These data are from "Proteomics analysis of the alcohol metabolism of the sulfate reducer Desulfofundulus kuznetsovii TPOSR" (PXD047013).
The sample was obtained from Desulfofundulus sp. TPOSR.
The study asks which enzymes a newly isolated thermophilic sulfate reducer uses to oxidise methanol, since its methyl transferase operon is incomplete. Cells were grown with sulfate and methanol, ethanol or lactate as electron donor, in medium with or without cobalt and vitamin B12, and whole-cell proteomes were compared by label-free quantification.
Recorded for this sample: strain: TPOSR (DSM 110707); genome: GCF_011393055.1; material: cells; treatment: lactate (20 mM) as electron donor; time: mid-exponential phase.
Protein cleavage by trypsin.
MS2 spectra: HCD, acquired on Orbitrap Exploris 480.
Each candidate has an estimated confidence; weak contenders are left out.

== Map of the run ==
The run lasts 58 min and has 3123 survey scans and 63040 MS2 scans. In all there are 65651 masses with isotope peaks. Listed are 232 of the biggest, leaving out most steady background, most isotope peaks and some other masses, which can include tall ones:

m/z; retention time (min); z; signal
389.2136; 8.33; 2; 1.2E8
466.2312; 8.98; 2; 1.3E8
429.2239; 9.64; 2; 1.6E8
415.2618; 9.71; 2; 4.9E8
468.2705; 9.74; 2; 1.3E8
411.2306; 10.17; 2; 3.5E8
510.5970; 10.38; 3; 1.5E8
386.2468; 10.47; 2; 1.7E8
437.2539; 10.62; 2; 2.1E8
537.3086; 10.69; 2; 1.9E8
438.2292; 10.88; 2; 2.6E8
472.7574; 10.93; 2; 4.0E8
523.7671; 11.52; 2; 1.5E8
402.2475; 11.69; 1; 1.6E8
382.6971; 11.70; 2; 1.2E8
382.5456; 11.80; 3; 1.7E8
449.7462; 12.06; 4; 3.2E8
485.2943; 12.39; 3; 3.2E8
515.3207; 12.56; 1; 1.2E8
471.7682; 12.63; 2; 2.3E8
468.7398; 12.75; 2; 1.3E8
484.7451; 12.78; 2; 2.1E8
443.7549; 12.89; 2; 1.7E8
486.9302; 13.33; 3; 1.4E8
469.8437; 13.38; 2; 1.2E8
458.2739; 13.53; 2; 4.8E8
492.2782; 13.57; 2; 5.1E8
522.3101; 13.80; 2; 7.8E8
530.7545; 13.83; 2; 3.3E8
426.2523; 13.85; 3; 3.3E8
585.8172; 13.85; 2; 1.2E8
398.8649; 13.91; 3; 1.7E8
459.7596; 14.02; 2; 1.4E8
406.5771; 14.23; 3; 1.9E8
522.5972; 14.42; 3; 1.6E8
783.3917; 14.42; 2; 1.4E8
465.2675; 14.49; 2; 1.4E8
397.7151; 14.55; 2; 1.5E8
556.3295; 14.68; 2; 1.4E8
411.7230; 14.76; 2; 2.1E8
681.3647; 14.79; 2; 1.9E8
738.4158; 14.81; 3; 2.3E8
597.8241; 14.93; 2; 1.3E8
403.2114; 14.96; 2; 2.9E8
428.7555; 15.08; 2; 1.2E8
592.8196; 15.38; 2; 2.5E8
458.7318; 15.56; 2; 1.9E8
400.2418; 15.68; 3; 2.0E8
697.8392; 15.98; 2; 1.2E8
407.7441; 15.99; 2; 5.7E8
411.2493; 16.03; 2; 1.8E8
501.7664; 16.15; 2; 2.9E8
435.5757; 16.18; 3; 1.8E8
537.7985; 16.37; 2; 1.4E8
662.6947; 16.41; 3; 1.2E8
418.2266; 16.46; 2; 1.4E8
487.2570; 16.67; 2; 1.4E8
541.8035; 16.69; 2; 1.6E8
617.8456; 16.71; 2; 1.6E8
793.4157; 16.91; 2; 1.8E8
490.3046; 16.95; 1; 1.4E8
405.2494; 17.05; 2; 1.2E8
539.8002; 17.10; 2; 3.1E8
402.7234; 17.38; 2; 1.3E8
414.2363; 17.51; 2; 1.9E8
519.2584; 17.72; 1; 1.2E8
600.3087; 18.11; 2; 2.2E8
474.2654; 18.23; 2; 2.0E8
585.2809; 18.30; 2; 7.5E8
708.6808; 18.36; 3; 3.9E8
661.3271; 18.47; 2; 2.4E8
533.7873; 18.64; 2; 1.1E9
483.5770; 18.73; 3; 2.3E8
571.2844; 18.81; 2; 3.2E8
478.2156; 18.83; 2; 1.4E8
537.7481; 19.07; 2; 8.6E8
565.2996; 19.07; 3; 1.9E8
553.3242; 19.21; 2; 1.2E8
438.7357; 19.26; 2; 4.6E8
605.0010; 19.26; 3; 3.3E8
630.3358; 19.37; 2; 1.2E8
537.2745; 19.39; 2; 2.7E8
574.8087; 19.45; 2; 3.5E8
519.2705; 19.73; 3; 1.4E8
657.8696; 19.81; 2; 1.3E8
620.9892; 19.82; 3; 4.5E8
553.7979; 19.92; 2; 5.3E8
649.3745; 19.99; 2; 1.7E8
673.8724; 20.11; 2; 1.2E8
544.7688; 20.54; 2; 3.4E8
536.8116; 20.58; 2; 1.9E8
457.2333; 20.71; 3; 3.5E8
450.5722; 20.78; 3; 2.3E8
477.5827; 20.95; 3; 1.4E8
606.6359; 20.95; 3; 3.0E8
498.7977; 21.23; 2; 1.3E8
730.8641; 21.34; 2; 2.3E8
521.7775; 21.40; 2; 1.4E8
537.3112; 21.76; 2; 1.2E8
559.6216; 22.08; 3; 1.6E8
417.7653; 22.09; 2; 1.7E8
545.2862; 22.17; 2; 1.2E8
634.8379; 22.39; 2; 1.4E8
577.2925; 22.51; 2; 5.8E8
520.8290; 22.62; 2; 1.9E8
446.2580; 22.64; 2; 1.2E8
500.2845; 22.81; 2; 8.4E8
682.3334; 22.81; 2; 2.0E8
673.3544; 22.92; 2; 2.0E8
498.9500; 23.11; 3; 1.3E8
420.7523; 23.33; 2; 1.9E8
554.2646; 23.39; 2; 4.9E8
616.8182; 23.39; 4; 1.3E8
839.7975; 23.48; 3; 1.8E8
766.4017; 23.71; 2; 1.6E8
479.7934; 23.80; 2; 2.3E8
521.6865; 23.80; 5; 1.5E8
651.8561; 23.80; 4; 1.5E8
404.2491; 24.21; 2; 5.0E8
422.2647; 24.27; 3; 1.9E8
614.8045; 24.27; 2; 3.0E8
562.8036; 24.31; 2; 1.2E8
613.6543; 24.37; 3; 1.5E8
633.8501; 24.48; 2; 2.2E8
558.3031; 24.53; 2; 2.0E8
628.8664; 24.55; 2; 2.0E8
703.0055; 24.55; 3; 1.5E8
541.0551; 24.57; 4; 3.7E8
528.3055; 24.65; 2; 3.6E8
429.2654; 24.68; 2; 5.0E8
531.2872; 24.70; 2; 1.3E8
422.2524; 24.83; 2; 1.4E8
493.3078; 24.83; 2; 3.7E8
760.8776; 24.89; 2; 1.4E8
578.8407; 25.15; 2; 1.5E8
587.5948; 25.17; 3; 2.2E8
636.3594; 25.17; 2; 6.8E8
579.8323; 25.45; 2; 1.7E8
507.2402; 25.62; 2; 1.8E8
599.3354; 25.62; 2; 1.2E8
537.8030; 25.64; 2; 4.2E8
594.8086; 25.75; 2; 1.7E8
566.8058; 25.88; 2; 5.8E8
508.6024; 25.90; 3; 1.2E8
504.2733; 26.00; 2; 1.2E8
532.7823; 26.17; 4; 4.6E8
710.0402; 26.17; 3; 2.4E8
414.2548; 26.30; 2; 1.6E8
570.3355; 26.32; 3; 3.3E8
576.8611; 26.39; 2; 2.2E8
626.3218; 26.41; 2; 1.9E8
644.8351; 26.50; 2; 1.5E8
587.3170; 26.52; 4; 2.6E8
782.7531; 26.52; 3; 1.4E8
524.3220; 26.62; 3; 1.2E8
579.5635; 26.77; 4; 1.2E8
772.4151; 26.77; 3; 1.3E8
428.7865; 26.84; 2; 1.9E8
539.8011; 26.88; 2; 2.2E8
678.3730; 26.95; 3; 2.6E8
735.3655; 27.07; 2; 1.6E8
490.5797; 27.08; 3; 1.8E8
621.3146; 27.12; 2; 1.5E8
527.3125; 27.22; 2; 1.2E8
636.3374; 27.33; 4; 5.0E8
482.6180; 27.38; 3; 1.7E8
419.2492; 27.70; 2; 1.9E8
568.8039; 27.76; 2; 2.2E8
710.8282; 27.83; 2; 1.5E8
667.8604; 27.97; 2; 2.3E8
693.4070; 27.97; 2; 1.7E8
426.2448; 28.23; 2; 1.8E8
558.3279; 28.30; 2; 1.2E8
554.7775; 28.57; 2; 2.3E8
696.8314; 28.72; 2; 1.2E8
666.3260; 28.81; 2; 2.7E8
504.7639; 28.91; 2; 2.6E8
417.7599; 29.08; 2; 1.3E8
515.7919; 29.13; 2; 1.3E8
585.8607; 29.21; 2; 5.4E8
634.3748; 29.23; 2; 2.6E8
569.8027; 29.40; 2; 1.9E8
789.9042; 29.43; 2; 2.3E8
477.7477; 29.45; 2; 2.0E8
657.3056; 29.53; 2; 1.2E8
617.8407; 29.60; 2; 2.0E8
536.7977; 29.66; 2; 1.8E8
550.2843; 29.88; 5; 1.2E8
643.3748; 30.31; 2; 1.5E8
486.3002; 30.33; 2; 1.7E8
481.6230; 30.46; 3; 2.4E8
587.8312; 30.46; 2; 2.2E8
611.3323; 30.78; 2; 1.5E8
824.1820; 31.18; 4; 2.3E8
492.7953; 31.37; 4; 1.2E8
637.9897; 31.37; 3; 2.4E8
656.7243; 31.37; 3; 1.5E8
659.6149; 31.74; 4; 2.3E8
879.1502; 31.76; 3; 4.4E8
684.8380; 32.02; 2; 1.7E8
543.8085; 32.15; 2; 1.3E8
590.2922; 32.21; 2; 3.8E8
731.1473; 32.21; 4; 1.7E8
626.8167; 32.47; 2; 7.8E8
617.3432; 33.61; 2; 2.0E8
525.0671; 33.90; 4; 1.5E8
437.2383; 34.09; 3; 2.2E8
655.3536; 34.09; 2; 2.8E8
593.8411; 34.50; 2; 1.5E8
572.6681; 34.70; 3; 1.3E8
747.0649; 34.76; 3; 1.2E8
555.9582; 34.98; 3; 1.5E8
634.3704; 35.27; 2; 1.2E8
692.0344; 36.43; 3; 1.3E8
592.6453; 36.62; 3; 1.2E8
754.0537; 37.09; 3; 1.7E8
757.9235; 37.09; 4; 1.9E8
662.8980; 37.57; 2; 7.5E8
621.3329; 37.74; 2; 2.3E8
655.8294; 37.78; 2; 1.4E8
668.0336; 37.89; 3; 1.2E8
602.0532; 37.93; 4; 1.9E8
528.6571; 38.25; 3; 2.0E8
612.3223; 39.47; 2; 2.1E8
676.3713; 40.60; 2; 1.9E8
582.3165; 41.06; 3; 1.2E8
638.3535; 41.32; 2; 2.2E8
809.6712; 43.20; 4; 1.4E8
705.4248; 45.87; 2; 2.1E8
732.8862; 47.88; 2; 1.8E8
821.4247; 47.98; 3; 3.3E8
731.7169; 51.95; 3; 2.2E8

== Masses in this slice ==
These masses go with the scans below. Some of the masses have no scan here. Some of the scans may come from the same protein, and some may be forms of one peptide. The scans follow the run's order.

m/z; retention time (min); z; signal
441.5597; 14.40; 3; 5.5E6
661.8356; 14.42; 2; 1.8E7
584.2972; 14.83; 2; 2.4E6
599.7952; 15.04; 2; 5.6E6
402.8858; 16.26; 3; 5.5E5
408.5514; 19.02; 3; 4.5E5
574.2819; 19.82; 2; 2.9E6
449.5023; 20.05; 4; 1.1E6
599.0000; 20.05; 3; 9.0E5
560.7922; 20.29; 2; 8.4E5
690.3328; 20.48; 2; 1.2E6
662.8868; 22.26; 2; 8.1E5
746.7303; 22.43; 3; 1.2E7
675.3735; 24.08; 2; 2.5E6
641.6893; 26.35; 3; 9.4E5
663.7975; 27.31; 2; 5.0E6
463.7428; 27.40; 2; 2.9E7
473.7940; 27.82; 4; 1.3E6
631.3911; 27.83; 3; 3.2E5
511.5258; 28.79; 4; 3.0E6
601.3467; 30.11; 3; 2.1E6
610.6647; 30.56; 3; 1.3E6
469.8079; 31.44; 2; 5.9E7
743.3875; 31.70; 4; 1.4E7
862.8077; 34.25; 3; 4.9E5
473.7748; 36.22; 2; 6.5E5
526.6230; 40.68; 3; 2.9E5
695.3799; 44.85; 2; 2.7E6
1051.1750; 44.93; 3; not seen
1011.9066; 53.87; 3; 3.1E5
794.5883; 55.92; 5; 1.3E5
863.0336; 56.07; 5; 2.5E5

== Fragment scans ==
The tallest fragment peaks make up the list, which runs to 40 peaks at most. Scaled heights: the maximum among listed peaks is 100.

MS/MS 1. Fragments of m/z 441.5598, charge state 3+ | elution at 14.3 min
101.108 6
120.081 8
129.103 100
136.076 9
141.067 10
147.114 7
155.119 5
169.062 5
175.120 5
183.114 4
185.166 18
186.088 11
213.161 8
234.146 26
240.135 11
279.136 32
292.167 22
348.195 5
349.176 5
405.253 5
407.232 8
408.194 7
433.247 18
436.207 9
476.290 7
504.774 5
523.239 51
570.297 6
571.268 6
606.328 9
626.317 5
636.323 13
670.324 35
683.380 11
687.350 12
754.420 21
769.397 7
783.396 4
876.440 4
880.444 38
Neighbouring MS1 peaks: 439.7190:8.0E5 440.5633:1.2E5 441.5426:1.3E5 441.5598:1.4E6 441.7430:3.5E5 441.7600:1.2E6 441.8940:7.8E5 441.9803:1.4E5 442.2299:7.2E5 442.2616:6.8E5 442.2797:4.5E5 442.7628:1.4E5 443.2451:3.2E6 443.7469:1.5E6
Identified fragments:
129.103 → y1-H2O
523.239 → y5
880.444 → y8
670.324 → b6-NH3
234.146 → y2
636.323 → y6
687.350 → b6
186.088 → b2
436.207 → y4
120.081 → Imm-F
147.114 → y1
101.108 → Imm-K
348.195 → internal FLS
349.176 → y3
626.317 → y11++
504.774 → y9++
169.062 → b2-NH3
783.396 → y7
Candidate: ANEKPFLSSDSK
Estimated probability: 0.99
Source protein: Uncharacterized protein (SAMN02745219_02499, A0A1M6J456, Desulfofundulus thermosubterraneus)

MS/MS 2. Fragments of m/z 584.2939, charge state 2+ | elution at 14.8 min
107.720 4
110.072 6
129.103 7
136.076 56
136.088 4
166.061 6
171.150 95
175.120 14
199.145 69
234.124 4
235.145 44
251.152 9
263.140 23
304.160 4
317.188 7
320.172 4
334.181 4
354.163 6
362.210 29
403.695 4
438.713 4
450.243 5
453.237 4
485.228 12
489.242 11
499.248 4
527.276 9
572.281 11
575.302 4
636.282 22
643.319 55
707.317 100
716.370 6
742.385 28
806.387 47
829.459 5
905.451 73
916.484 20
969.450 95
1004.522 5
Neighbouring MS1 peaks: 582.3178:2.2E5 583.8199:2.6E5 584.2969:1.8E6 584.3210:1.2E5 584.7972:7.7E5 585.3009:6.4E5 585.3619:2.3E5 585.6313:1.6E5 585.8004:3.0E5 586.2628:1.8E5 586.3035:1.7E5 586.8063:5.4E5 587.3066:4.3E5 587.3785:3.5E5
Identified fragments:
707.317 → y6
969.450 → y8
171.150 → a2
905.451 → y8-CH4SO
199.145 → b2
136.076 → Imm-Y
643.319 → y6-CH4SO
806.387 → y7
235.145 → internal VY-CO
362.210 → b3
742.385 → y7-CH4SO
263.140 → internal VY
636.282 → y5
175.120 → y1
485.228 → y8++
489.242 → y4
572.281 → y5-CH4SO
354.163 → y6++
1004.522 → y9-CH4SO
403.695 → y7++
304.160 → y2
334.181 → internal YVA
Candidate: VVYVAM[Oxidation]NAER
Estimated probability: 0.90
Source protein: Large subunit ribosomal protein L7A (SAMN02745219_03276, A0A1M6LZF7, Desulfofundulus thermosubterraneus)

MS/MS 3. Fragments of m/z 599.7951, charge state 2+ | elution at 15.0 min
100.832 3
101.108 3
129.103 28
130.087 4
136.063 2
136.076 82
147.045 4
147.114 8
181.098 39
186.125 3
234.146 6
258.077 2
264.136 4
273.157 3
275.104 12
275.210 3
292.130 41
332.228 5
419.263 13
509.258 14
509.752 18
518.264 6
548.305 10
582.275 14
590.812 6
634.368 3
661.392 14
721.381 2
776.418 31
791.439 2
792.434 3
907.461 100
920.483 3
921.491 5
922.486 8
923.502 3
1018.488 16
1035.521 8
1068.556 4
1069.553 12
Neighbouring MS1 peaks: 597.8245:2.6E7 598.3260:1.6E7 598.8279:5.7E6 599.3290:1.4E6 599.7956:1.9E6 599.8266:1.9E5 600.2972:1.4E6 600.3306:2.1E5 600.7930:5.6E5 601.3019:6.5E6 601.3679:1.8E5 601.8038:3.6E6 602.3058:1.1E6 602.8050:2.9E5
Identified fragments:
907.461 → y8
136.076 → Imm-Y
292.130 → b2
776.418 → y7
129.103 → y1-H2O
509.752 → y9-NH3++
1018.488 → y9-NH3
509.258 → y9-H2O++
661.392 → y6
419.263 → y4
275.104 → b2-NH3
548.305 → y5
1035.521 → y9
147.114 → y1
518.264 → y9++
332.228 → y3
264.136 → a2
130.087 → y1-NH3
186.125 → internal GK
101.108 → Imm-K
275.210 → y2
273.157 → internal SGK
Candidate: YQMDIESGKK
Estimated probability: 0.99
Source protein: methylmalonyl-CoA mutase (SAMN02745219_00420, A0A1M6BJS7, Desulfofundulus thermosubterraneus)

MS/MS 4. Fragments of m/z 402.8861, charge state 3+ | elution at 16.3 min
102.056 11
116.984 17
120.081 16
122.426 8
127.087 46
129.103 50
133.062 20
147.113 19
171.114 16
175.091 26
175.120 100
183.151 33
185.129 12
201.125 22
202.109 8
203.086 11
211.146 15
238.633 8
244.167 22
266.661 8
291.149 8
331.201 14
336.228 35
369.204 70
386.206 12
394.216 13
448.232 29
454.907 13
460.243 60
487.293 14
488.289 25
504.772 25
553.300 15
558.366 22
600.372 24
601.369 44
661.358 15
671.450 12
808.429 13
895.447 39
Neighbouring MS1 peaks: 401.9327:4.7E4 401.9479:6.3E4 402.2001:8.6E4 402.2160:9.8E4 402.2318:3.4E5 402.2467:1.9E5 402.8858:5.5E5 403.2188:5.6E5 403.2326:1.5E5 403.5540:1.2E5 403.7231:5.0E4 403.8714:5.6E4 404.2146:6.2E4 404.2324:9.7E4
Identified fragments:
369.204 → y9+++
129.103 → y1-H2O
895.447 → y7
448.232 → y7++
504.772 → y8++
147.113 → y1
120.081 → Imm-F
171.114 → a2
661.358 → y5
553.300 → y9++
808.429 → y6
386.206 → internal EKQ
102.056 → Imm-E
266.661 → y4++
Candidate: TPLSFEEKQK
Estimated probability: 0.99
Source protein: Transposase (putative) YhgA-like domain-containing protein (GFC01_17660, A0A6N7IVA3, Desulfofundulus thermobenzoicus)

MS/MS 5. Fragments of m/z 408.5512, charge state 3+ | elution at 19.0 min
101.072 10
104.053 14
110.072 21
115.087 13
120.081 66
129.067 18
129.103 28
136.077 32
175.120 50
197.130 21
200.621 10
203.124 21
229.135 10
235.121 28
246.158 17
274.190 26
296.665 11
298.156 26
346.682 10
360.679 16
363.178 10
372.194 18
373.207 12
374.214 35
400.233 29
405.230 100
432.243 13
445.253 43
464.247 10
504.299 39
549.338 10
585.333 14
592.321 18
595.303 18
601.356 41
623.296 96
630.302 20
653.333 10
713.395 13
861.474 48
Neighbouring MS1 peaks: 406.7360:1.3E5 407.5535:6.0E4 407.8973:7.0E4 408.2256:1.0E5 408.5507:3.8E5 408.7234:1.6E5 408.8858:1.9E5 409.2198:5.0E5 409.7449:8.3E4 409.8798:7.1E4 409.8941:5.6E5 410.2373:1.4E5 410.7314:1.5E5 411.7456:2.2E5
Identified fragments:
405.230 → y3
623.296 → b6
175.120 → y1
861.474 → y7
601.356 → y5
504.299 → y4
136.077 → Imm-Y
235.121 → internal PH
274.190 → y2
110.072 → Imm-H
197.130 → internal PV
129.067 → b2
595.303 → a6
360.679 → b7++
104.053 → Imm-M
363.178 → b4
101.072 → a2
Candidate: AGPHPYPVMVR
Estimated probability: 0.99
Source protein: Tryptophan synthase beta chain (trpB, A0A1M6HGP1, Desulfofundulus thermosubterraneus)

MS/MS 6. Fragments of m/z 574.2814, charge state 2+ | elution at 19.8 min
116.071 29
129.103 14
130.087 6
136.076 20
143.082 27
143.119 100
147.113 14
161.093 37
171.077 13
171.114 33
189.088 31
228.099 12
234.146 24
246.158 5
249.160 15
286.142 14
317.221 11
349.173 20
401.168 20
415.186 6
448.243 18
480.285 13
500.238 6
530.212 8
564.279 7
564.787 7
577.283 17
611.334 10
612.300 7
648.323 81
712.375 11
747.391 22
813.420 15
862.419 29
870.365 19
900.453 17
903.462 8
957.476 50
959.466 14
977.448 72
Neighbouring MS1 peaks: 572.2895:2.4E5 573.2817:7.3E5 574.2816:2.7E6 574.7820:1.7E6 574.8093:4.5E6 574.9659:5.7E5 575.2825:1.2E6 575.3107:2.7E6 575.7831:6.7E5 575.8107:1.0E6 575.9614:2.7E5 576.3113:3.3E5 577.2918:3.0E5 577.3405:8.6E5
Identified fragments:
143.119 → a2
648.323 → y6
977.448 → y9
171.114 → b2
862.419 → y8
234.146 → y2
747.391 → y7
349.173 → y3
401.168 → b4
448.243 → y4
577.283 → y5
147.113 → y1
129.103 → y1-H2O
286.142 → b3
415.186 → internal DVAE
130.087 → y1-NH3
500.238 → b5
Candidate: GLDDVAEVDSK
Estimated probability: 0.99
Source protein: Uncharacterized conserved protein YacL, contains PIN and TRAM domains (SAMN02745219_01604, A0A1M6G2T1, Desulfofundulus thermosubterraneus)

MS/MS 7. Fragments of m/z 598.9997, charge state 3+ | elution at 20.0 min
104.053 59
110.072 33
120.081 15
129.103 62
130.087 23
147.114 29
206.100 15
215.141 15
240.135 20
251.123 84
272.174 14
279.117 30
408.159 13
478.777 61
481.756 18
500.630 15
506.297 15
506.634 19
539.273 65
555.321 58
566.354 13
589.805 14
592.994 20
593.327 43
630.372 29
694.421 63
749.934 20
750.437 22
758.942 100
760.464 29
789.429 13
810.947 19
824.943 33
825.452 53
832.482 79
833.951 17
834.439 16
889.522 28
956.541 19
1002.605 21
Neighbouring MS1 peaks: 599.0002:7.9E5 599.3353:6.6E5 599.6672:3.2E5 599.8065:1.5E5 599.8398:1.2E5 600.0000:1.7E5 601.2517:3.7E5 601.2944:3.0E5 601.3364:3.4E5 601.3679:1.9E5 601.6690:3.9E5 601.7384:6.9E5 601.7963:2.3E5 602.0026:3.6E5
Identified fragments:
758.942 → y13++
251.123 → a2
832.482 → y14++
694.421 → y12++
129.103 → y1-H2O
104.053 → Imm-M
555.321 → y14+++
593.327 → precursor-NH3+++
824.943 → b14++
279.117 → b2
147.114 → y1
760.464 → y7
630.372 → y11++
889.522 → y8
130.087 → y1-NH3
750.437 → y13-NH3++
1002.605 → y9
592.994 → precursor-H2O+++
749.934 → y13-H2O++
506.634 → y13+++ isotope
506.297 → y13+++
120.081 → Imm-F
789.429 → b13++
408.159 → b3
Candidate: MFEKEKLESIRVSAK
Estimated probability: 0.99
Source protein: methylmalonyl-CoA mutase (SAMN02745219_00420, A0A1M6BJS7, Desulfofundulus thermosubterraneus)

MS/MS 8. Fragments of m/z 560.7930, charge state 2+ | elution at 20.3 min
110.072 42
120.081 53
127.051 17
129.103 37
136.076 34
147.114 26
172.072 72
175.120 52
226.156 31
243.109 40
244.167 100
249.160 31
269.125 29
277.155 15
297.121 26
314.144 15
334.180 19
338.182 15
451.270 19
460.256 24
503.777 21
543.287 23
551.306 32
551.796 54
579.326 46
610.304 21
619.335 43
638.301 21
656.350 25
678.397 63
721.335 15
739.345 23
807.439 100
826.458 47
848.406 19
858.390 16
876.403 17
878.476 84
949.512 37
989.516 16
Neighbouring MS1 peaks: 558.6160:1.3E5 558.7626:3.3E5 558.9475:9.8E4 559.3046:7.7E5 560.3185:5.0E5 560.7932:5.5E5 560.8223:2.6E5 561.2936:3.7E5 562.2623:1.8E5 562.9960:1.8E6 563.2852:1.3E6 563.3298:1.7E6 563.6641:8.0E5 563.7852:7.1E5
Identified fragments:
807.439 → y6
878.476 → y7
172.072 → b2
678.397 → y5
175.120 → y1
579.326 → y4
243.109 → b3
949.512 → y8
136.076 → Imm-Y
249.160 → internal LY-CO
297.121 → b4-NH3
451.270 → y3
277.155 → internal LY
338.182 → y2
314.144 → b4
Candidate: GNAAEVQLYR
Estimated probability: 0.99
Source protein: Transcriptional pleiotropic regulator of transition state genes (SAMN02745219_02111, A0A1M6HUV3, Desulfofundulus thermosubterraneus)

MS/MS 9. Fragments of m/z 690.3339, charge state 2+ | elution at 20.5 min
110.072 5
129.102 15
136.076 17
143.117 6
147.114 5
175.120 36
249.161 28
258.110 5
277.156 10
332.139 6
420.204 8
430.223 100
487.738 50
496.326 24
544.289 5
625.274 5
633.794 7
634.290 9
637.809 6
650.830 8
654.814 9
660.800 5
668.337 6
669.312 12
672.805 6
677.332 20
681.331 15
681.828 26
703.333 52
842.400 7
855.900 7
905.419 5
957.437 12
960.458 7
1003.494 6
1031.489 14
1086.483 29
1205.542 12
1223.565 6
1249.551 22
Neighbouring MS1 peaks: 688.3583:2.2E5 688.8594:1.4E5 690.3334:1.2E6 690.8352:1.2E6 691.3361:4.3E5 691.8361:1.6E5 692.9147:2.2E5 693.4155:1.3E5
Identified fragments:
430.223 → y6++
703.333 → y5
487.738 → y7++
175.120 → y1
1086.483 → y8-NH3
249.161 → a2
681.828 → precursor-NH3++
1249.551 → y9-NH3
677.332 → b5
136.076 → Imm-Y
681.331 → precursor-H2O++
1031.489 → b8
957.437 → y7-NH3
1205.542 → b9
277.156 → b2
634.290 → y9++ isotope
420.204 → y3
842.400 → y6-NH3
633.794 → y9++
960.458 → b7
332.139 → y2-NH3
625.274 → y9-NH3++
Candidate: IYEDRPWAC[Propionamide]R
Estimated probability: 0.99
Source protein: Uncharacterized protein (SAMN02745219_02499, A0A1M6J456, Desulfofundulus thermosubterraneus)

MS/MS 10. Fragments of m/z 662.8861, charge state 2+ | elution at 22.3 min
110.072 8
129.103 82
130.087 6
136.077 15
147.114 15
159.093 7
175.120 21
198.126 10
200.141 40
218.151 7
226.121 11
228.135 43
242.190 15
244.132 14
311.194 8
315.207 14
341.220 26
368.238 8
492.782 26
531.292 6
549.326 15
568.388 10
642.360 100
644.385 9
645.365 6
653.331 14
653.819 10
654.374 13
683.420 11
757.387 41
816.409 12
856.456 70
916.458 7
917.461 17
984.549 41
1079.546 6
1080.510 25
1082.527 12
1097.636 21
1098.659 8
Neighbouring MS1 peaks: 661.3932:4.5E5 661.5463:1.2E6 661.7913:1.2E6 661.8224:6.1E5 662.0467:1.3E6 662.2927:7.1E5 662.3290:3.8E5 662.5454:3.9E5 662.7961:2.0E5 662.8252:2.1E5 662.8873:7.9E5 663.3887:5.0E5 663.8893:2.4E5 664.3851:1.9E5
Identified fragments:
642.360 → y6
856.456 → y8
228.135 → b2
984.549 → y9
757.387 → y7
200.141 → a2
341.220 → b3
492.782 → y9++
1097.636 → y10
175.120 → y1
549.326 → y10++
242.190 → internal LK
654.374 → precursor-NH3++
683.420 → b6
568.388 → b5
Candidate: NLLKVDPAVAER
Estimated probability: 0.99
Source protein: methylmalonyl-CoA mutase (SAMN02745219_00420, A0A1M6BJS7, Desulfofundulus thermosubterraneus)

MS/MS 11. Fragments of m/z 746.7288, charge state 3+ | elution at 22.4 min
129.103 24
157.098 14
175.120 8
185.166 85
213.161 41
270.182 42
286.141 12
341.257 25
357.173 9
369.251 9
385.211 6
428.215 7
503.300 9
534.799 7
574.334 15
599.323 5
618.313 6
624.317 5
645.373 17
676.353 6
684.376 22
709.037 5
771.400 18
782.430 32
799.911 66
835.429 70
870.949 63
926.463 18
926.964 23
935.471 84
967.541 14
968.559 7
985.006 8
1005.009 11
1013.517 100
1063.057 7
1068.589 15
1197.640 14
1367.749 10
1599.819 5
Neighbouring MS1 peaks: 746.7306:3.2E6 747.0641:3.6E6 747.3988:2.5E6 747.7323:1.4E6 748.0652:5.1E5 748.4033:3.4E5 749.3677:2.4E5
Identified fragments: no assignments
Candidate: unassigned

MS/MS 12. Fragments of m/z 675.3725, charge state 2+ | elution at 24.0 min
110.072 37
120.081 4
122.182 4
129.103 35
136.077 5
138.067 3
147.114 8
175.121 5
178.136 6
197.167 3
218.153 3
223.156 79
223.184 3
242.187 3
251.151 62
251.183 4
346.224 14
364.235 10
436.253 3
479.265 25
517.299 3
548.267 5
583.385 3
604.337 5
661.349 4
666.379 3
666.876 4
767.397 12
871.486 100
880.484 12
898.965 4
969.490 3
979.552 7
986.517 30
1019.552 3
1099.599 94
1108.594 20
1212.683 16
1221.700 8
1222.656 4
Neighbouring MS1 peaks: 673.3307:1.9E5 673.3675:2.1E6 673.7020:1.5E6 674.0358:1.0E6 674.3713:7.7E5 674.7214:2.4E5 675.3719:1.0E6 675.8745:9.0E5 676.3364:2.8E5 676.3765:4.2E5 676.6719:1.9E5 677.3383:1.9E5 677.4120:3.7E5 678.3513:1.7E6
Identified fragments:
871.486 → y7
1099.599 → y9
223.156 → a2
251.151 → b2
110.072 → Imm-H
986.517 → y8
479.265 → b4
1212.683 → y10
346.224 → b3-H2O
364.235 → b3
175.121 → y1
548.267 → y4
661.349 → y5
969.490 → y8-NH3
Candidate: HIIDPIIQAC[Propionamide]R
Estimated probability: 0.99
Source protein: Large subunit ribosomal protein L7A (SAMN02745219_03276, A0A1M6LZF7, Desulfofundulus thermosubterraneus)
Looks chimeric with: KIEVIYSGELAK/2 at m/z 675.39, with y1 147.114, y2 218.153, b2 242.187, y5 517.299, b5 583.385, y6 604.337, y7 767.397, y8 880.484, y9 979.552, b9 1019.552, y10 1108.594

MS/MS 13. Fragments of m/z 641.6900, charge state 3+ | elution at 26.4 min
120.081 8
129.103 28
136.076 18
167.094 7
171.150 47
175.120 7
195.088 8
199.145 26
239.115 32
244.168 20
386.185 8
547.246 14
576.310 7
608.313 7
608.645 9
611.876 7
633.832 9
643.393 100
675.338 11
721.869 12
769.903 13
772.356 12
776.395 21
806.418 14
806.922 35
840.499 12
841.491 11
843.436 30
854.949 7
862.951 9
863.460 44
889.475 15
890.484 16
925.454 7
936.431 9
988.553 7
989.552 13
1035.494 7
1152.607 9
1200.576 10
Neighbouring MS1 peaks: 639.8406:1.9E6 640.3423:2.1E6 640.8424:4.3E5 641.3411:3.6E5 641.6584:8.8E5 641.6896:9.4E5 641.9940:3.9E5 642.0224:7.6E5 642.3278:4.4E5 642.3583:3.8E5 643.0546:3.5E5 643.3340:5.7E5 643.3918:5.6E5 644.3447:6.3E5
Identified fragments:
171.150 → a2
129.103 → y1-H2O
199.145 → b2
776.395 → b13++
244.168 → y2
136.076 → Imm-Y
806.418 → y13++
862.951 → y14++
120.081 → Imm-F
1035.494 → y8-NH3
Candidate: VVIGINKFQMEYEKPK
Estimated probability: 0.90
Source protein: methylmalonyl-CoA mutase (SAMN02745219_00420, A0A1M6BJS7, Desulfofundulus thermosubterraneus)

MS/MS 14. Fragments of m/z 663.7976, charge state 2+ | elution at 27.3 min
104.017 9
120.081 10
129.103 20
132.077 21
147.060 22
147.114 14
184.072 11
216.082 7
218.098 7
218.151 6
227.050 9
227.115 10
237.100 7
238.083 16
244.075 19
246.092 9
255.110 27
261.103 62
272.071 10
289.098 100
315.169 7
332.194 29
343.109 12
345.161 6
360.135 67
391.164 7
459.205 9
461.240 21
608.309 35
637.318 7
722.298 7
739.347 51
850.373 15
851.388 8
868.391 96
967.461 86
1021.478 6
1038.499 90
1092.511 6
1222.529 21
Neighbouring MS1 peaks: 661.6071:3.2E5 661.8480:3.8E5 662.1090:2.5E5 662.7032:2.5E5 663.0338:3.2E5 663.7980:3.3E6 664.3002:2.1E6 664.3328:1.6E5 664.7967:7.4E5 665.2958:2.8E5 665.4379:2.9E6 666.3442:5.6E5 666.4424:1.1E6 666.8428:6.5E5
Identified fragments:
289.098 → b2
868.391 → y7
1038.499 → y9
967.461 → y8
360.135 → b3
261.103 → a2
739.347 → y6
608.309 → y5
332.194 → y3
461.240 → y4
129.103 → y1-H2O
850.373 → y7-H2O
147.114 → y1
343.109 → b3-NH3
120.081 → Imm-F
272.071 → b2-NH3
246.092 → internal C[Propionamide]A
459.205 → b4
315.169 → y3-NH3
391.164 → internal FEN
218.098 → internal C[Propionamide]A-CO
1021.478 → y9-NH3
218.151 → y2
345.161 → internal C[Propionamide]AV
Candidate: NC[Propionamide]AVEMFENAK
Estimated probability: 0.99
Source protein: Transcriptional pleiotropic regulator of transition state genes (SAMN02745219_02111, A0A1M6HUV3, Desulfofundulus thermosubterraneus)

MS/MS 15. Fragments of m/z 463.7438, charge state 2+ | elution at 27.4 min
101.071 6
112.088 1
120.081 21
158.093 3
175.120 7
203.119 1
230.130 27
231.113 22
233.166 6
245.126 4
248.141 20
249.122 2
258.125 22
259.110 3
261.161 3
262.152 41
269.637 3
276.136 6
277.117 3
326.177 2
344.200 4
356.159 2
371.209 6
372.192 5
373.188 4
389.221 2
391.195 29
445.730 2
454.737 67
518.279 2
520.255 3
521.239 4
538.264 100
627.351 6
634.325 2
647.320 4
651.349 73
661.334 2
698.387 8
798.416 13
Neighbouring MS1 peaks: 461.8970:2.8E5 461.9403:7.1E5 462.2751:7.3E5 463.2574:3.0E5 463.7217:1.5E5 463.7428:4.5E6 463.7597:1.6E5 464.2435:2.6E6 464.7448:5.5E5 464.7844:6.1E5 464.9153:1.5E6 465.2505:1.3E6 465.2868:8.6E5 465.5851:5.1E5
Identified fragments:
538.264 → y4
651.349 → y5
454.737 → precursor-H2O++
262.152 → y2
391.195 → y3
258.125 → b2-H2O
120.081 → Imm-F
248.141 → a2
798.416 → y6
175.120 → y1
276.136 → b2
371.209 → b3-H2O
101.071 → a1
233.166 → internal FI-CO
372.192 → b3-NH3
245.126 → y2-NH3
647.320 → b5-H2O
521.239 → y4-NH3
373.188 → y3-H2O
259.110 → b2-NH3
261.161 → internal FI
269.637 → y4++
520.255 → y4-H2O
277.117 → internal FE
158.093 → y1-NH3
389.221 → b3
326.177 → y5++
518.279 → b4-H2O
634.325 → y5-NH3
249.122 → internal FE-CO
112.088 → Imm-R-NH3
Candidate: QFIFESR
Estimated probability: 0.99
Source protein: Uncharacterized protein (SAMN02745219_02499, A0A1M6J456, Desulfofundulus thermosubterraneus)

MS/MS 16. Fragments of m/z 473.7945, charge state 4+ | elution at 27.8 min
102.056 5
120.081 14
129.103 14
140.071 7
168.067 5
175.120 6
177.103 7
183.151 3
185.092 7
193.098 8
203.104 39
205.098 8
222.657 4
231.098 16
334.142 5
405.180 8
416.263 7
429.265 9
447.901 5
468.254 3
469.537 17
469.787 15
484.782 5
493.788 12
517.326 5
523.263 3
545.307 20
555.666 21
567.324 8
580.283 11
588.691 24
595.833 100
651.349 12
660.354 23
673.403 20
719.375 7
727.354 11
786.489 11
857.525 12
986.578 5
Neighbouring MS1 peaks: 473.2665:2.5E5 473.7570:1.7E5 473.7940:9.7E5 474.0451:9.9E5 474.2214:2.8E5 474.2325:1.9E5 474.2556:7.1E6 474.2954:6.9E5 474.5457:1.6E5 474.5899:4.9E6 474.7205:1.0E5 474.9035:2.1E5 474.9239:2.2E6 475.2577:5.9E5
Identified fragments:
588.691 → y15+++
555.666 → y14+++
469.537 → precursor-NH3++++
469.787 → precursor-NH3++++ isotope
175.120 → y1
102.056 → Imm-E
517.326 → y13+++
222.657 → y3++
Candidate: KVDELGRVVIPIELRR
Estimated probability: 0.90
Source protein: Transcriptional pleiotropic regulator of transition state genes (SAMN02745219_02111, A0A1M6HUV3, Desulfofundulus thermosubterraneus)

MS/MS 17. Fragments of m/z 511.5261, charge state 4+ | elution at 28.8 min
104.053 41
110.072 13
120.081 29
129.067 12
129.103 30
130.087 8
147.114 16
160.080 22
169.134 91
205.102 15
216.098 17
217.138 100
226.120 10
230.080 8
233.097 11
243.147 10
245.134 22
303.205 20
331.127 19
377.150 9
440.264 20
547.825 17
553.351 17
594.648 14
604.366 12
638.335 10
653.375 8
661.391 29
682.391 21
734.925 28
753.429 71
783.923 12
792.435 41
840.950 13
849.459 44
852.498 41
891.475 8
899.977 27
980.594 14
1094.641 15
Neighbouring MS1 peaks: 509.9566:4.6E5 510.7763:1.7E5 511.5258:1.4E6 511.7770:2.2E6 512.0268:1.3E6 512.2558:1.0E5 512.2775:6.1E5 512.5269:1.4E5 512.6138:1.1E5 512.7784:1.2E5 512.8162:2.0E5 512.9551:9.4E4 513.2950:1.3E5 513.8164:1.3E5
Identified fragments:
217.138 → a2
753.429 → y7
849.459 → y15++
104.053 → Imm-M
792.435 → y14++
852.498 → y8
129.103 → y1-H2O
120.081 → Imm-F
661.391 → y12++
734.925 → y13++
899.977 → y16++
245.134 → b2
682.391 → y6
440.264 → y4
303.205 → y3
331.127 → internal TND
216.098 → internal TN
547.825 → y10++
553.351 → y5
147.114 → y1
1094.641 → y10
205.102 → internal MT-CO
980.594 → y9
110.072 → Imm-H
840.950 → y15-NH3++
604.366 → y11++
783.923 → y14-NH3++
233.097 → internal MT
243.147 → internal NK
377.150 → internal NDF
230.080 → internal ND
891.475 → y16-NH3++
130.087 → y1-NH3
Candidate: IMTNDFNLNKVAELHGVK
Estimated probability: 0.99
Source protein: Uncharacterized conserved protein YacL, contains PIN and TRAM domains (SAMN02745219_01604, A0A1M6G2T1, Desulfofundulus thermosubterraneus)

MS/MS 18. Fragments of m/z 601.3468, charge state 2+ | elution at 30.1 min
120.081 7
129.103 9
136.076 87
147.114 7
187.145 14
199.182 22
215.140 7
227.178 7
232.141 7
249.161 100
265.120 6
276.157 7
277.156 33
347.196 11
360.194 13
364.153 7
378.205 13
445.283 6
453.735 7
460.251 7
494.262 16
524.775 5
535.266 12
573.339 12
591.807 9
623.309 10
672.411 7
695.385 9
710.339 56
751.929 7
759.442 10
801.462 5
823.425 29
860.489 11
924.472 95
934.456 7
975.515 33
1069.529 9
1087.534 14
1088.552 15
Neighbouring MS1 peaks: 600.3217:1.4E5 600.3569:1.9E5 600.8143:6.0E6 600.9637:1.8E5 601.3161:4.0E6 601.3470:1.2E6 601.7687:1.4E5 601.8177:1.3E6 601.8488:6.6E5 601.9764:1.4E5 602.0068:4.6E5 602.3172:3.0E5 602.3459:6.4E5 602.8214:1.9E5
Identified fragments:
975.515 → y9
199.182 → a2
573.339 → y5
860.489 → y8
759.442 → y7
227.178 → b2
232.141 → y2
672.411 → y6
460.251 → y4
Candidate: LLDTSVIIDGR
Estimated probability: 0.99
Source protein: Uncharacterized conserved protein YacL, contains PIN and TRAM domains (SAMN02745219_01604, A0A1M6G2T1, Desulfofundulus thermosubterraneus)
Looks chimeric with: LYTISEFAEK/2 at m/z 600.81, with y1 147.114, y2 276.157, b2 277.156, y3 347.196, b3 378.205, y4 494.262, y5 623.309, y6 710.339, y7 823.425, y8 924.472, y9 1087.534

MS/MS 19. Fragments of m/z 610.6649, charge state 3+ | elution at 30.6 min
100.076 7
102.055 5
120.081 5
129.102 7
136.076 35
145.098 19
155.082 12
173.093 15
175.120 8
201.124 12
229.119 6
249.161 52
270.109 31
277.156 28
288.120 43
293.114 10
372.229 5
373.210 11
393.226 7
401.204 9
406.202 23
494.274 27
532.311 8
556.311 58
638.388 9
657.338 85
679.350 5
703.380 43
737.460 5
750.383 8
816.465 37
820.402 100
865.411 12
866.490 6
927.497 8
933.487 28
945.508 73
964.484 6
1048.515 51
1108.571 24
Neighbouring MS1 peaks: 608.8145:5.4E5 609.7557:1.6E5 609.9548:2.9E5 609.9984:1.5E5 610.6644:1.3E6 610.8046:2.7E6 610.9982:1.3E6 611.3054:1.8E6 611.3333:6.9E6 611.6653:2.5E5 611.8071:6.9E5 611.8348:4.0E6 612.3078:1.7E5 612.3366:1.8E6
Identified fragments:
865.411 → y8
638.388 → b6
750.383 → y7
532.311 → y5
129.102 → y1-H2O
964.484 → y9
102.055 → Imm-E
737.460 → b7
Candidate: AKDIPLVEVDSMSQLGK
Estimated probability: 0.90
Source protein: Large subunit ribosomal protein L7A (SAMN02745219_03276, A0A1M6LZF7, Desulfofundulus thermosubterraneus)
Looks chimeric with: ATDLYYTFAR/2 at m/z 610.80, with b2 173.093, y1 175.120, b3 288.120, y3 393.226, b4 401.204, y4 494.274, y5 657.338, y6 820.402, y7 933.487, y8 1048.515

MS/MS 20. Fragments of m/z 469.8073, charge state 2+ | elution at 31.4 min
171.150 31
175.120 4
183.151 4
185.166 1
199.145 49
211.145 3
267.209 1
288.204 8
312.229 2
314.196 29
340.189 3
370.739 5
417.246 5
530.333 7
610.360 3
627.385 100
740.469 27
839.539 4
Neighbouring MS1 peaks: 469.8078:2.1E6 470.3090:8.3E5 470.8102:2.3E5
Identified fragments:
627.385 → y5
199.145 → b2
171.150 → a2
314.196 → y5++
740.469 → y6
288.204 → y2
530.333 → y4
370.739 → y6++
417.246 → y3
175.120 → y1
839.539 → y7
183.151 → internal IP-CO
610.360 → y5-NH3
211.145 → internal IP
340.189 → internal PIE
312.229 → b3
Candidate: VVIPIELR
Estimated probability: 0.99
Source protein: Transcriptional pleiotropic regulator of transition state genes (SAMN02745219_02111, A0A1M6HUV3, Desulfofundulus thermosubterraneus)

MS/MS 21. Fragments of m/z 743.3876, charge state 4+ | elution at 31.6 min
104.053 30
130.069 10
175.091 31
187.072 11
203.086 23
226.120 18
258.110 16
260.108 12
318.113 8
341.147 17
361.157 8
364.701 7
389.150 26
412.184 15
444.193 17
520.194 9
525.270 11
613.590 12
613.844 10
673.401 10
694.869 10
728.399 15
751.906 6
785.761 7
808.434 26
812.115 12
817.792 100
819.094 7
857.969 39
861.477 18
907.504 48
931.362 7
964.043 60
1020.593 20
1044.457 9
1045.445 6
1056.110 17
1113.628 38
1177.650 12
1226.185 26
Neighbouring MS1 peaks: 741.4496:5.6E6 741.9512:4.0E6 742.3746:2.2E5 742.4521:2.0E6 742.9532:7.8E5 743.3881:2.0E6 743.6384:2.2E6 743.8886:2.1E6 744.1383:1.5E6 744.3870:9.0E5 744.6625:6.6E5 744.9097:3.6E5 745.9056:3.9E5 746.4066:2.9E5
Identified fragments:
817.792 → y23+++
964.043 → y18++
907.504 → y17++
857.969 → y16++
1113.628 → y21++
175.091 → a2
104.053 → Imm-M
389.150 → b4
808.434 → y15++
1226.185 → y23++
203.086 → b2
1020.593 → y19++
226.120 → internal PQ
861.477 → y24+++
341.147 → internal PQD
1056.110 → y20++
258.110 → internal AGE
412.184 → internal PQDA
260.108 → b3
1177.650 → y22++
525.270 → internal PQDAI
187.072 → internal GE
694.869 → y13++
673.401 → y6
613.844 → y11-H2O++
520.194 → b5
1044.457 → b10
318.113 → internal GEM
361.157 → a4
931.362 → b9
Candidate: MAGEMPQDAIIVVNLSGRGDKDVQTVAR
Estimated probability: 0.99
Source protein: Tryptophan synthase beta chain (trpB, A0A1M6HGP1, Desulfofundulus thermosubterraneus)

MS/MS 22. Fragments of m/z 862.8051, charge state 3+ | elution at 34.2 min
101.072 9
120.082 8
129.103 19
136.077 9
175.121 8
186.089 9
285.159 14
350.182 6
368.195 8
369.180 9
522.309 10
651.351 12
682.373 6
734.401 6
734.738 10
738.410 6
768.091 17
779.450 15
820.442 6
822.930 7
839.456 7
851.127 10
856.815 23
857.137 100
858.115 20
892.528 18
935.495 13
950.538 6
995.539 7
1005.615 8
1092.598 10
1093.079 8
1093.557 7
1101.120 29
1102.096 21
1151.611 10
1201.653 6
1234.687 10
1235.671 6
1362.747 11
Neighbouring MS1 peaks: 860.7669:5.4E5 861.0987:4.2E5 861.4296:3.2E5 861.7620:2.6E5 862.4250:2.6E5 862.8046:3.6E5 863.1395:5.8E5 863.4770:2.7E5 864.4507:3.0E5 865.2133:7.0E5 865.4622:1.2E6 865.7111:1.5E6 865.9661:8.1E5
Identified fragments:
857.137 → precursor-NH3+++
1101.120 → y19++
856.815 → precursor-H2O+++
892.528 → y7
768.091 → y20+++
779.450 → y6
285.159 → b3
935.495 → b9-H2O
651.351 → y5
1362.747 → y11
1092.598 → y19-NH3++
1234.687 → y10
1151.611 → y20++
522.309 → y4
101.072 → a1
186.089 → b2
136.077 → Imm-Y
369.180 → b4-NH3
175.121 → y1
368.195 → b4-H2O
1005.615 → y8
1093.557 → b11-H2O
839.456 → b8
738.410 → y12++
Candidate: QGVTPDKLNGTIQNDILKEYIAR
Estimated probability: 0.99
Source protein: methylmalonyl-CoA mutase (SAMN02745219_00420, A0A1M6BJS7, Desulfofundulus thermosubterraneus)

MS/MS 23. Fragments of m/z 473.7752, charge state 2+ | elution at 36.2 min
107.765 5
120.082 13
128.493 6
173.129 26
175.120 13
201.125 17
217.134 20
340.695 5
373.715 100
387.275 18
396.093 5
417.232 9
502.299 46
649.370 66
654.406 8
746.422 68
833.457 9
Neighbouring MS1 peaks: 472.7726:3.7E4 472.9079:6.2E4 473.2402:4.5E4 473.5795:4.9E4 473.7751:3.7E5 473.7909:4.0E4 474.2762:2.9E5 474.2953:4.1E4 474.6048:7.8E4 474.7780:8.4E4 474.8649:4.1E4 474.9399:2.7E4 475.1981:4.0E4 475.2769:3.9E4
Identified fragments:
373.715 → y6++
746.422 → y6
649.370 → y5
502.299 → y4
173.129 → a2
387.275 → y3
201.125 → b2
175.120 → y1
120.082 → Imm-F
833.457 → y7
417.232 → y7++
Candidate: LSPFDVLR
Estimated probability: 0.99
Source protein: Uncharacterized protein (SAMN02745219_02499, A0A1M6J456, Desulfofundulus thermosubterraneus)

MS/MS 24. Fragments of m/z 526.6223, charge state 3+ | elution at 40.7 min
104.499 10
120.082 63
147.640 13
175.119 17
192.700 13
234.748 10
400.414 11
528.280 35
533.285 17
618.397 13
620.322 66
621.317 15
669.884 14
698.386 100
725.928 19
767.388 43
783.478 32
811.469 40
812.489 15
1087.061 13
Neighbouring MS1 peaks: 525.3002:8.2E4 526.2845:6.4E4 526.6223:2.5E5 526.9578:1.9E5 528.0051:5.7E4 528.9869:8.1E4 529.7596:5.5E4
Identified fragments:
698.386 → b6
620.322 → y5
120.082 → Imm-F
767.388 → y6
811.469 → b7
528.280 → b4
783.478 → a7
175.119 → y1
533.285 → y4
Candidate: REELLGLFSNFPR
Estimated probability: 0.99
Source protein: Uncharacterized conserved protein YacL, contains PIN and TRAM domains (SAMN02745219_01604, A0A1M6G2T1, Desulfofundulus thermosubterraneus)

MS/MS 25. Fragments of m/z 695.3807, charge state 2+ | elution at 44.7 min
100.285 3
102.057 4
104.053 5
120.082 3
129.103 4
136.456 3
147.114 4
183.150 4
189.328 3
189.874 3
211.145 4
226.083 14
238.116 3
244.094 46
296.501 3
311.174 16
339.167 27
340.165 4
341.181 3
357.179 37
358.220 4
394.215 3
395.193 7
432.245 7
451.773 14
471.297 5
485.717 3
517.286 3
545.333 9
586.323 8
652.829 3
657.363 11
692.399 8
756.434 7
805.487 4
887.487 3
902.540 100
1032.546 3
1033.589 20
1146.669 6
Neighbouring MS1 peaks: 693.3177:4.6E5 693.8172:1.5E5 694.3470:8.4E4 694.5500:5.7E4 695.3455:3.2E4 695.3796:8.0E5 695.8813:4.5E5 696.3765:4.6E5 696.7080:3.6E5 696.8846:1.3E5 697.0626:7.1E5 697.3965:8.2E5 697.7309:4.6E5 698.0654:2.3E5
Identified fragments:
902.540 → y8
244.094 → b2
357.179 → b3
339.167 → b3-H2O
1033.589 → y9
451.773 → y8++
226.083 → b2-H2O
657.363 → internal PLFIDA
545.333 → y5
692.399 → y6
586.323 → internal PLFID
432.245 → y4
1146.669 → y10
104.053 → Imm-M
471.297 → internal PLFI
805.487 → y7
129.103 → y1-H2O
147.114 → y1
183.150 → internal PL-CO
102.057 → a1
211.145 → internal PL
120.082 → Imm-F
Candidate: ENLMPLFIDAVK
Estimated probability: 0.99
Source protein: methylmalonyl-CoA mutase (SAMN02745219_00420, A0A1M6BJS7, Desulfofundulus thermosubterraneus)

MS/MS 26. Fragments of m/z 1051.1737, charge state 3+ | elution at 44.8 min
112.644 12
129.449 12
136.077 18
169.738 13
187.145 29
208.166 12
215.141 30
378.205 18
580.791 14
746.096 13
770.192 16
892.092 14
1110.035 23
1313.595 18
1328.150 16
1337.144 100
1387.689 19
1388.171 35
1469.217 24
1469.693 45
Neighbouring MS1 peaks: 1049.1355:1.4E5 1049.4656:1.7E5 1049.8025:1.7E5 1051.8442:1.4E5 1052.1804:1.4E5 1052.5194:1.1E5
Identified fragments:
1337.144 → y23++
215.141 → b2
187.145 → a2
1110.035 → y19++
136.077 → Imm-Y
378.205 → b3
Candidate: TLYTPEDIADLDYERDLGFPGSYPFTR
Estimated probability: 0.60
Source protein: methylmalonyl-CoA mutase (SAMN02745219_00420, A0A1M6BJS7, Desulfofundulus thermosubterraneus), if the peptide is right

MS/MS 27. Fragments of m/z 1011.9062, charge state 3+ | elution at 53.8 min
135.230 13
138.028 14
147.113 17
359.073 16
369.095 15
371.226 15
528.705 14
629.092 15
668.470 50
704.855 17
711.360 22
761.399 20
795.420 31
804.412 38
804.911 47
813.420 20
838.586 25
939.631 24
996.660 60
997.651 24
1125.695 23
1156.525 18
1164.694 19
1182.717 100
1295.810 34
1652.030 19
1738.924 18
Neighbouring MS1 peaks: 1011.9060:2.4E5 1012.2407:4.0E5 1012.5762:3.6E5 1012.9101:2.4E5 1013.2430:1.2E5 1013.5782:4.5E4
Identified fragments:
1182.717 → y12
996.660 → y10
668.470 → y6
804.911 → b15-NH3++
804.412 → b15-H2O++
1295.810 → y13
838.586 → y8
939.631 → y9
1125.695 → y11
711.360 → b13-H2O++
813.420 → b15++
761.399 → b14-NH3++
1164.694 → y12-H2O
1738.924 → b16
147.113 → y1
371.226 → b4
Candidate: LGLSSGEFLDRYTVSLIGEGTGLPVVLLK
Estimated probability: 0.90
Source protein: Uncharacterized protein (SAMN02745219_02499, A0A1M6J456, Desulfofundulus thermosubterraneus)

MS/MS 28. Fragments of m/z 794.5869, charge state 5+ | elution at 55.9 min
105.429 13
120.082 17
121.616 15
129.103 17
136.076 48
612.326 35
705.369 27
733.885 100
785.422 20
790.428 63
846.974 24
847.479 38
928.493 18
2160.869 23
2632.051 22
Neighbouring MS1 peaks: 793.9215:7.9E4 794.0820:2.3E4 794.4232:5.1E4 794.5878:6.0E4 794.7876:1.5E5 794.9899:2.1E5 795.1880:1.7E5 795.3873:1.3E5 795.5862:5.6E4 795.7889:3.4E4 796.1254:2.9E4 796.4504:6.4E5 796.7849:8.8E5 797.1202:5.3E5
Identified fragments:
733.885 → y14++
790.428 → y15++
136.076 → Imm-Y
847.479 → y16++ isotope
612.326 → y11++
705.369 → y13++
846.974 → y16++
928.493 → y17++
Candidate: DAMNEAMRDWVTNVDTTYYLIGSVAGPHPYPVMVR
Estimated probability: 0.60
Source protein: Tryptophan synthase beta chain (trpB, A0A1M6HGP1, Desulfofundulus thermosubterraneus), if the peptide is right

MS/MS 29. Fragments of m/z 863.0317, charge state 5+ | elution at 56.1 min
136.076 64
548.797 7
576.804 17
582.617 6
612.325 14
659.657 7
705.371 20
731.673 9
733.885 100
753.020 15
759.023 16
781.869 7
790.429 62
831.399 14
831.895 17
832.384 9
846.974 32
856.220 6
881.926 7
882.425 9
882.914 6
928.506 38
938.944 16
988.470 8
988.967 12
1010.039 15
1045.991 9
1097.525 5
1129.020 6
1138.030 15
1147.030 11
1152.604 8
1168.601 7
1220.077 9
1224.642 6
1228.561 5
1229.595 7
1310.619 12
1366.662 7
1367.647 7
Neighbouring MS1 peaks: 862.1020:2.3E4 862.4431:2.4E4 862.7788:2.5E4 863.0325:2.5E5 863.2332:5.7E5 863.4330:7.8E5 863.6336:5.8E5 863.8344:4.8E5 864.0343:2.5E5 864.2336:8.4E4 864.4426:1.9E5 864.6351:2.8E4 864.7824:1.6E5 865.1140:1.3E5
Identified fragments:
733.885 → y14++
136.076 → Imm-Y
790.429 → y15++
928.506 → y17++
846.974 → y16++
705.371 → y13++
831.895 → b14++ isotope
576.804 → y10++
938.944 → b16++
1138.030 → b20-H2O++
1010.039 → y18++
612.325 → y11++
831.399 → b14++
988.967 → b17++ isotope
1147.030 → b20++
882.425 → b15++ isotope
1045.991 → b18++
1220.077 → b21-NH3++
1152.604 → y10
988.470 → b17++
781.869 → b13++
881.926 → b15++
1168.601 → y21++
1366.662 → b23++
1228.561 → b21++
Candidate: TLKDAMNEAMRDWVTNVDTTYYLIGSVAGPHPYPVMVR
Estimated probability: 0.90
Source protein: Tryptophan synthase beta chain (trpB, A0A1M6HGP1, Desulfofundulus thermosubterraneus)

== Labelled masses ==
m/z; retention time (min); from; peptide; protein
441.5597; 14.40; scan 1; ANEKPFLSSDSK; Uncharacterized protein (A0A1M6J456)
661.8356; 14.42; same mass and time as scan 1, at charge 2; ANEKPFLSSDSK; Uncharacterized protein (A0A1M6J456)
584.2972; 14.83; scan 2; VVYVAM[Oxidation]NAER; Large subunit ribosomal protein L7A (A0A1M6LZF7)
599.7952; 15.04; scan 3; YQMDIESGKK; methylmalonyl-CoA mutase (A0A1M6BJS7)
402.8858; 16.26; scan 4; TPLSFEEKQK; Transposase (putative) YhgA-like domain-containing protein (A0A6N7IVA3)
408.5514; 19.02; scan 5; AGPHPYPVMVR; trpB
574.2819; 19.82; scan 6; GLDDVAEVDSK; Uncharacterized conserved protein YacL, contains PIN and TRAM domains (A0A1M6G2T1)
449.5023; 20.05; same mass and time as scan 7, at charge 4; MFEKEKLESIRVSAK; methylmalonyl-CoA mutase (A0A1M6BJS7)
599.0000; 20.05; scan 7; MFEKEKLESIRVSAK; methylmalonyl-CoA mutase (A0A1M6BJS7)
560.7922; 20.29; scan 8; GNAAEVQLYR; Transcriptional pleiotropic regulator of transition state genes (A0A1M6HUV3)
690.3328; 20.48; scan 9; IYEDRPWAC[Propionamide]R; Uncharacterized protein (A0A1M6J456)
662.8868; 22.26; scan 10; NLLKVDPAVAER; methylmalonyl-CoA mutase (A0A1M6BJS7)
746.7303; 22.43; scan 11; no label; -
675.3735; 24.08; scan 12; HIIDPIIQAC[Propionamide]R; Large subunit ribosomal protein L7A (A0A1M6LZF7)
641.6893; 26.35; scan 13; VVIGINKFQMEYEKPK; methylmalonyl-CoA mutase (A0A1M6BJS7)
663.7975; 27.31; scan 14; NC[Propionamide]AVEMFENAK; Transcriptional pleiotropic regulator of transition state genes (A0A1M6HUV3)
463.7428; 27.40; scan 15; QFIFESR; Uncharacterized protein (A0A1M6J456)
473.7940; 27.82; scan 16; KVDELGRVVIPIELRR; Transcriptional pleiotropic regulator of transition state genes (A0A1M6HUV3)
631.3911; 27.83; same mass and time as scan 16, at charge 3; KVDELGRVVIPIELRR; Transcriptional pleiotropic regulator of transition state genes (A0A1M6HUV3)
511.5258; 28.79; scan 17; IMTNDFNLNKVAELHGVK; Uncharacterized conserved protein YacL, contains PIN and TRAM domains (A0A1M6G2T1)
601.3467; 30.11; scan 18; LLDTSVIIDGR; Uncharacterized conserved protein YacL, contains PIN and TRAM domains (A0A1M6G2T1)
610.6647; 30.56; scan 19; AKDIPLVEVDSMSQLGK; Large subunit ribosomal protein L7A (A0A1M6LZF7)
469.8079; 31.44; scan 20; VVIPIELR; Transcriptional pleiotropic regulator of transition state genes (A0A1M6HUV3)
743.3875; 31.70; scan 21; MAGEMPQDAIIVVNLSGRGDKDVQTVAR; trpB
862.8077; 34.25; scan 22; QGVTPDKLNGTIQNDILKEYIAR; methylmalonyl-CoA mutase (A0A1M6BJS7)
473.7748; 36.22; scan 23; LSPFDVLR; Uncharacterized protein (A0A1M6J456)
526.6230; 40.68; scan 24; REELLGLFSNFPR; Uncharacterized conserved protein YacL, contains PIN and TRAM domains (A0A1M6G2T1)
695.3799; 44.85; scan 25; ENLMPLFIDAVK; methylmalonyl-CoA mutase (A0A1M6BJS7)
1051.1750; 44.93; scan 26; TLYTPEDIADLDYERDLGFPGSYPFTR (uncertain); methylmalonyl-CoA mutase (A0A1M6BJS7), if the peptide is right
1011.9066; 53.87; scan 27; LGLSSGEFLDRYTVSLIGEGTGLPVVLLK; Uncharacterized protein (A0A1M6J456)
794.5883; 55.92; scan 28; DAMNEAMRDWVTNVDTTYYLIGSVAGPHPYPVMVR (uncertain); trpB, if the peptide is right
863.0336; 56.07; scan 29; TLKDAMNEAMRDWVTNVDTTYYLIGSVAGPHPYPVMVR; trpB

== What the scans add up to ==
- Scans 1, 9, 15, 23 and 27: 5 peptides of Uncharacterized protein (SAMN02745219_02499, A0A1M6J456, Desulfofundulus thermosubterraneus). These scans cover residues 2-13, 36-43, 48-76, 95-104 and 191-197 of its 256 residues.
- Scans 2, 12 and 19: 3 peptides of Large subunit ribosomal protein L7A (SAMN02745219_03276, A0A1M6LZF7, Desulfofundulus thermosubterraneus). These scans cover residues 45-82 of its 98 residues.
- Scans 3, 7, 10, 13, 22 and 25: 6 peptides of methylmalonyl-CoA mutase (SAMN02745219_00420, A0A1M6BJS7, Desulfofundulus thermosubterraneus). These scans cover residues 1-15, 184-206, 451-488 and 520-531 of its 556 residues. Scan 26 may belong here too.
- Scans 5, 21 and 29: 3 peptides of Tryptophan synthase beta chain (trpB, A0A1M6HGP1, Desulfofundulus thermosubterraneus). These scans cover residues 167-204 and 363-390 of its 396 residues. Scan 28 may belong here too.
- Scans 6, 17, 18 and 24: 4 peptides of Uncharacterized conserved protein YacL, contains PIN and TRAM domains (SAMN02745219_01604, A0A1M6G2T1, Desulfofundulus thermosubterraneus). These scans cover residues 137-149, 167-177, 242-252 and 264-281 of its 379 residues.
- Scans 8, 14, 16 and 20: 4 peptides of Transcriptional pleiotropic regulator of transition state genes (SAMN02745219_02111, A0A1M6HUV3, Desulfofundulus thermosubterraneus). These scans cover residues 9-24, 56-65 and 72-82 of its 84 residues.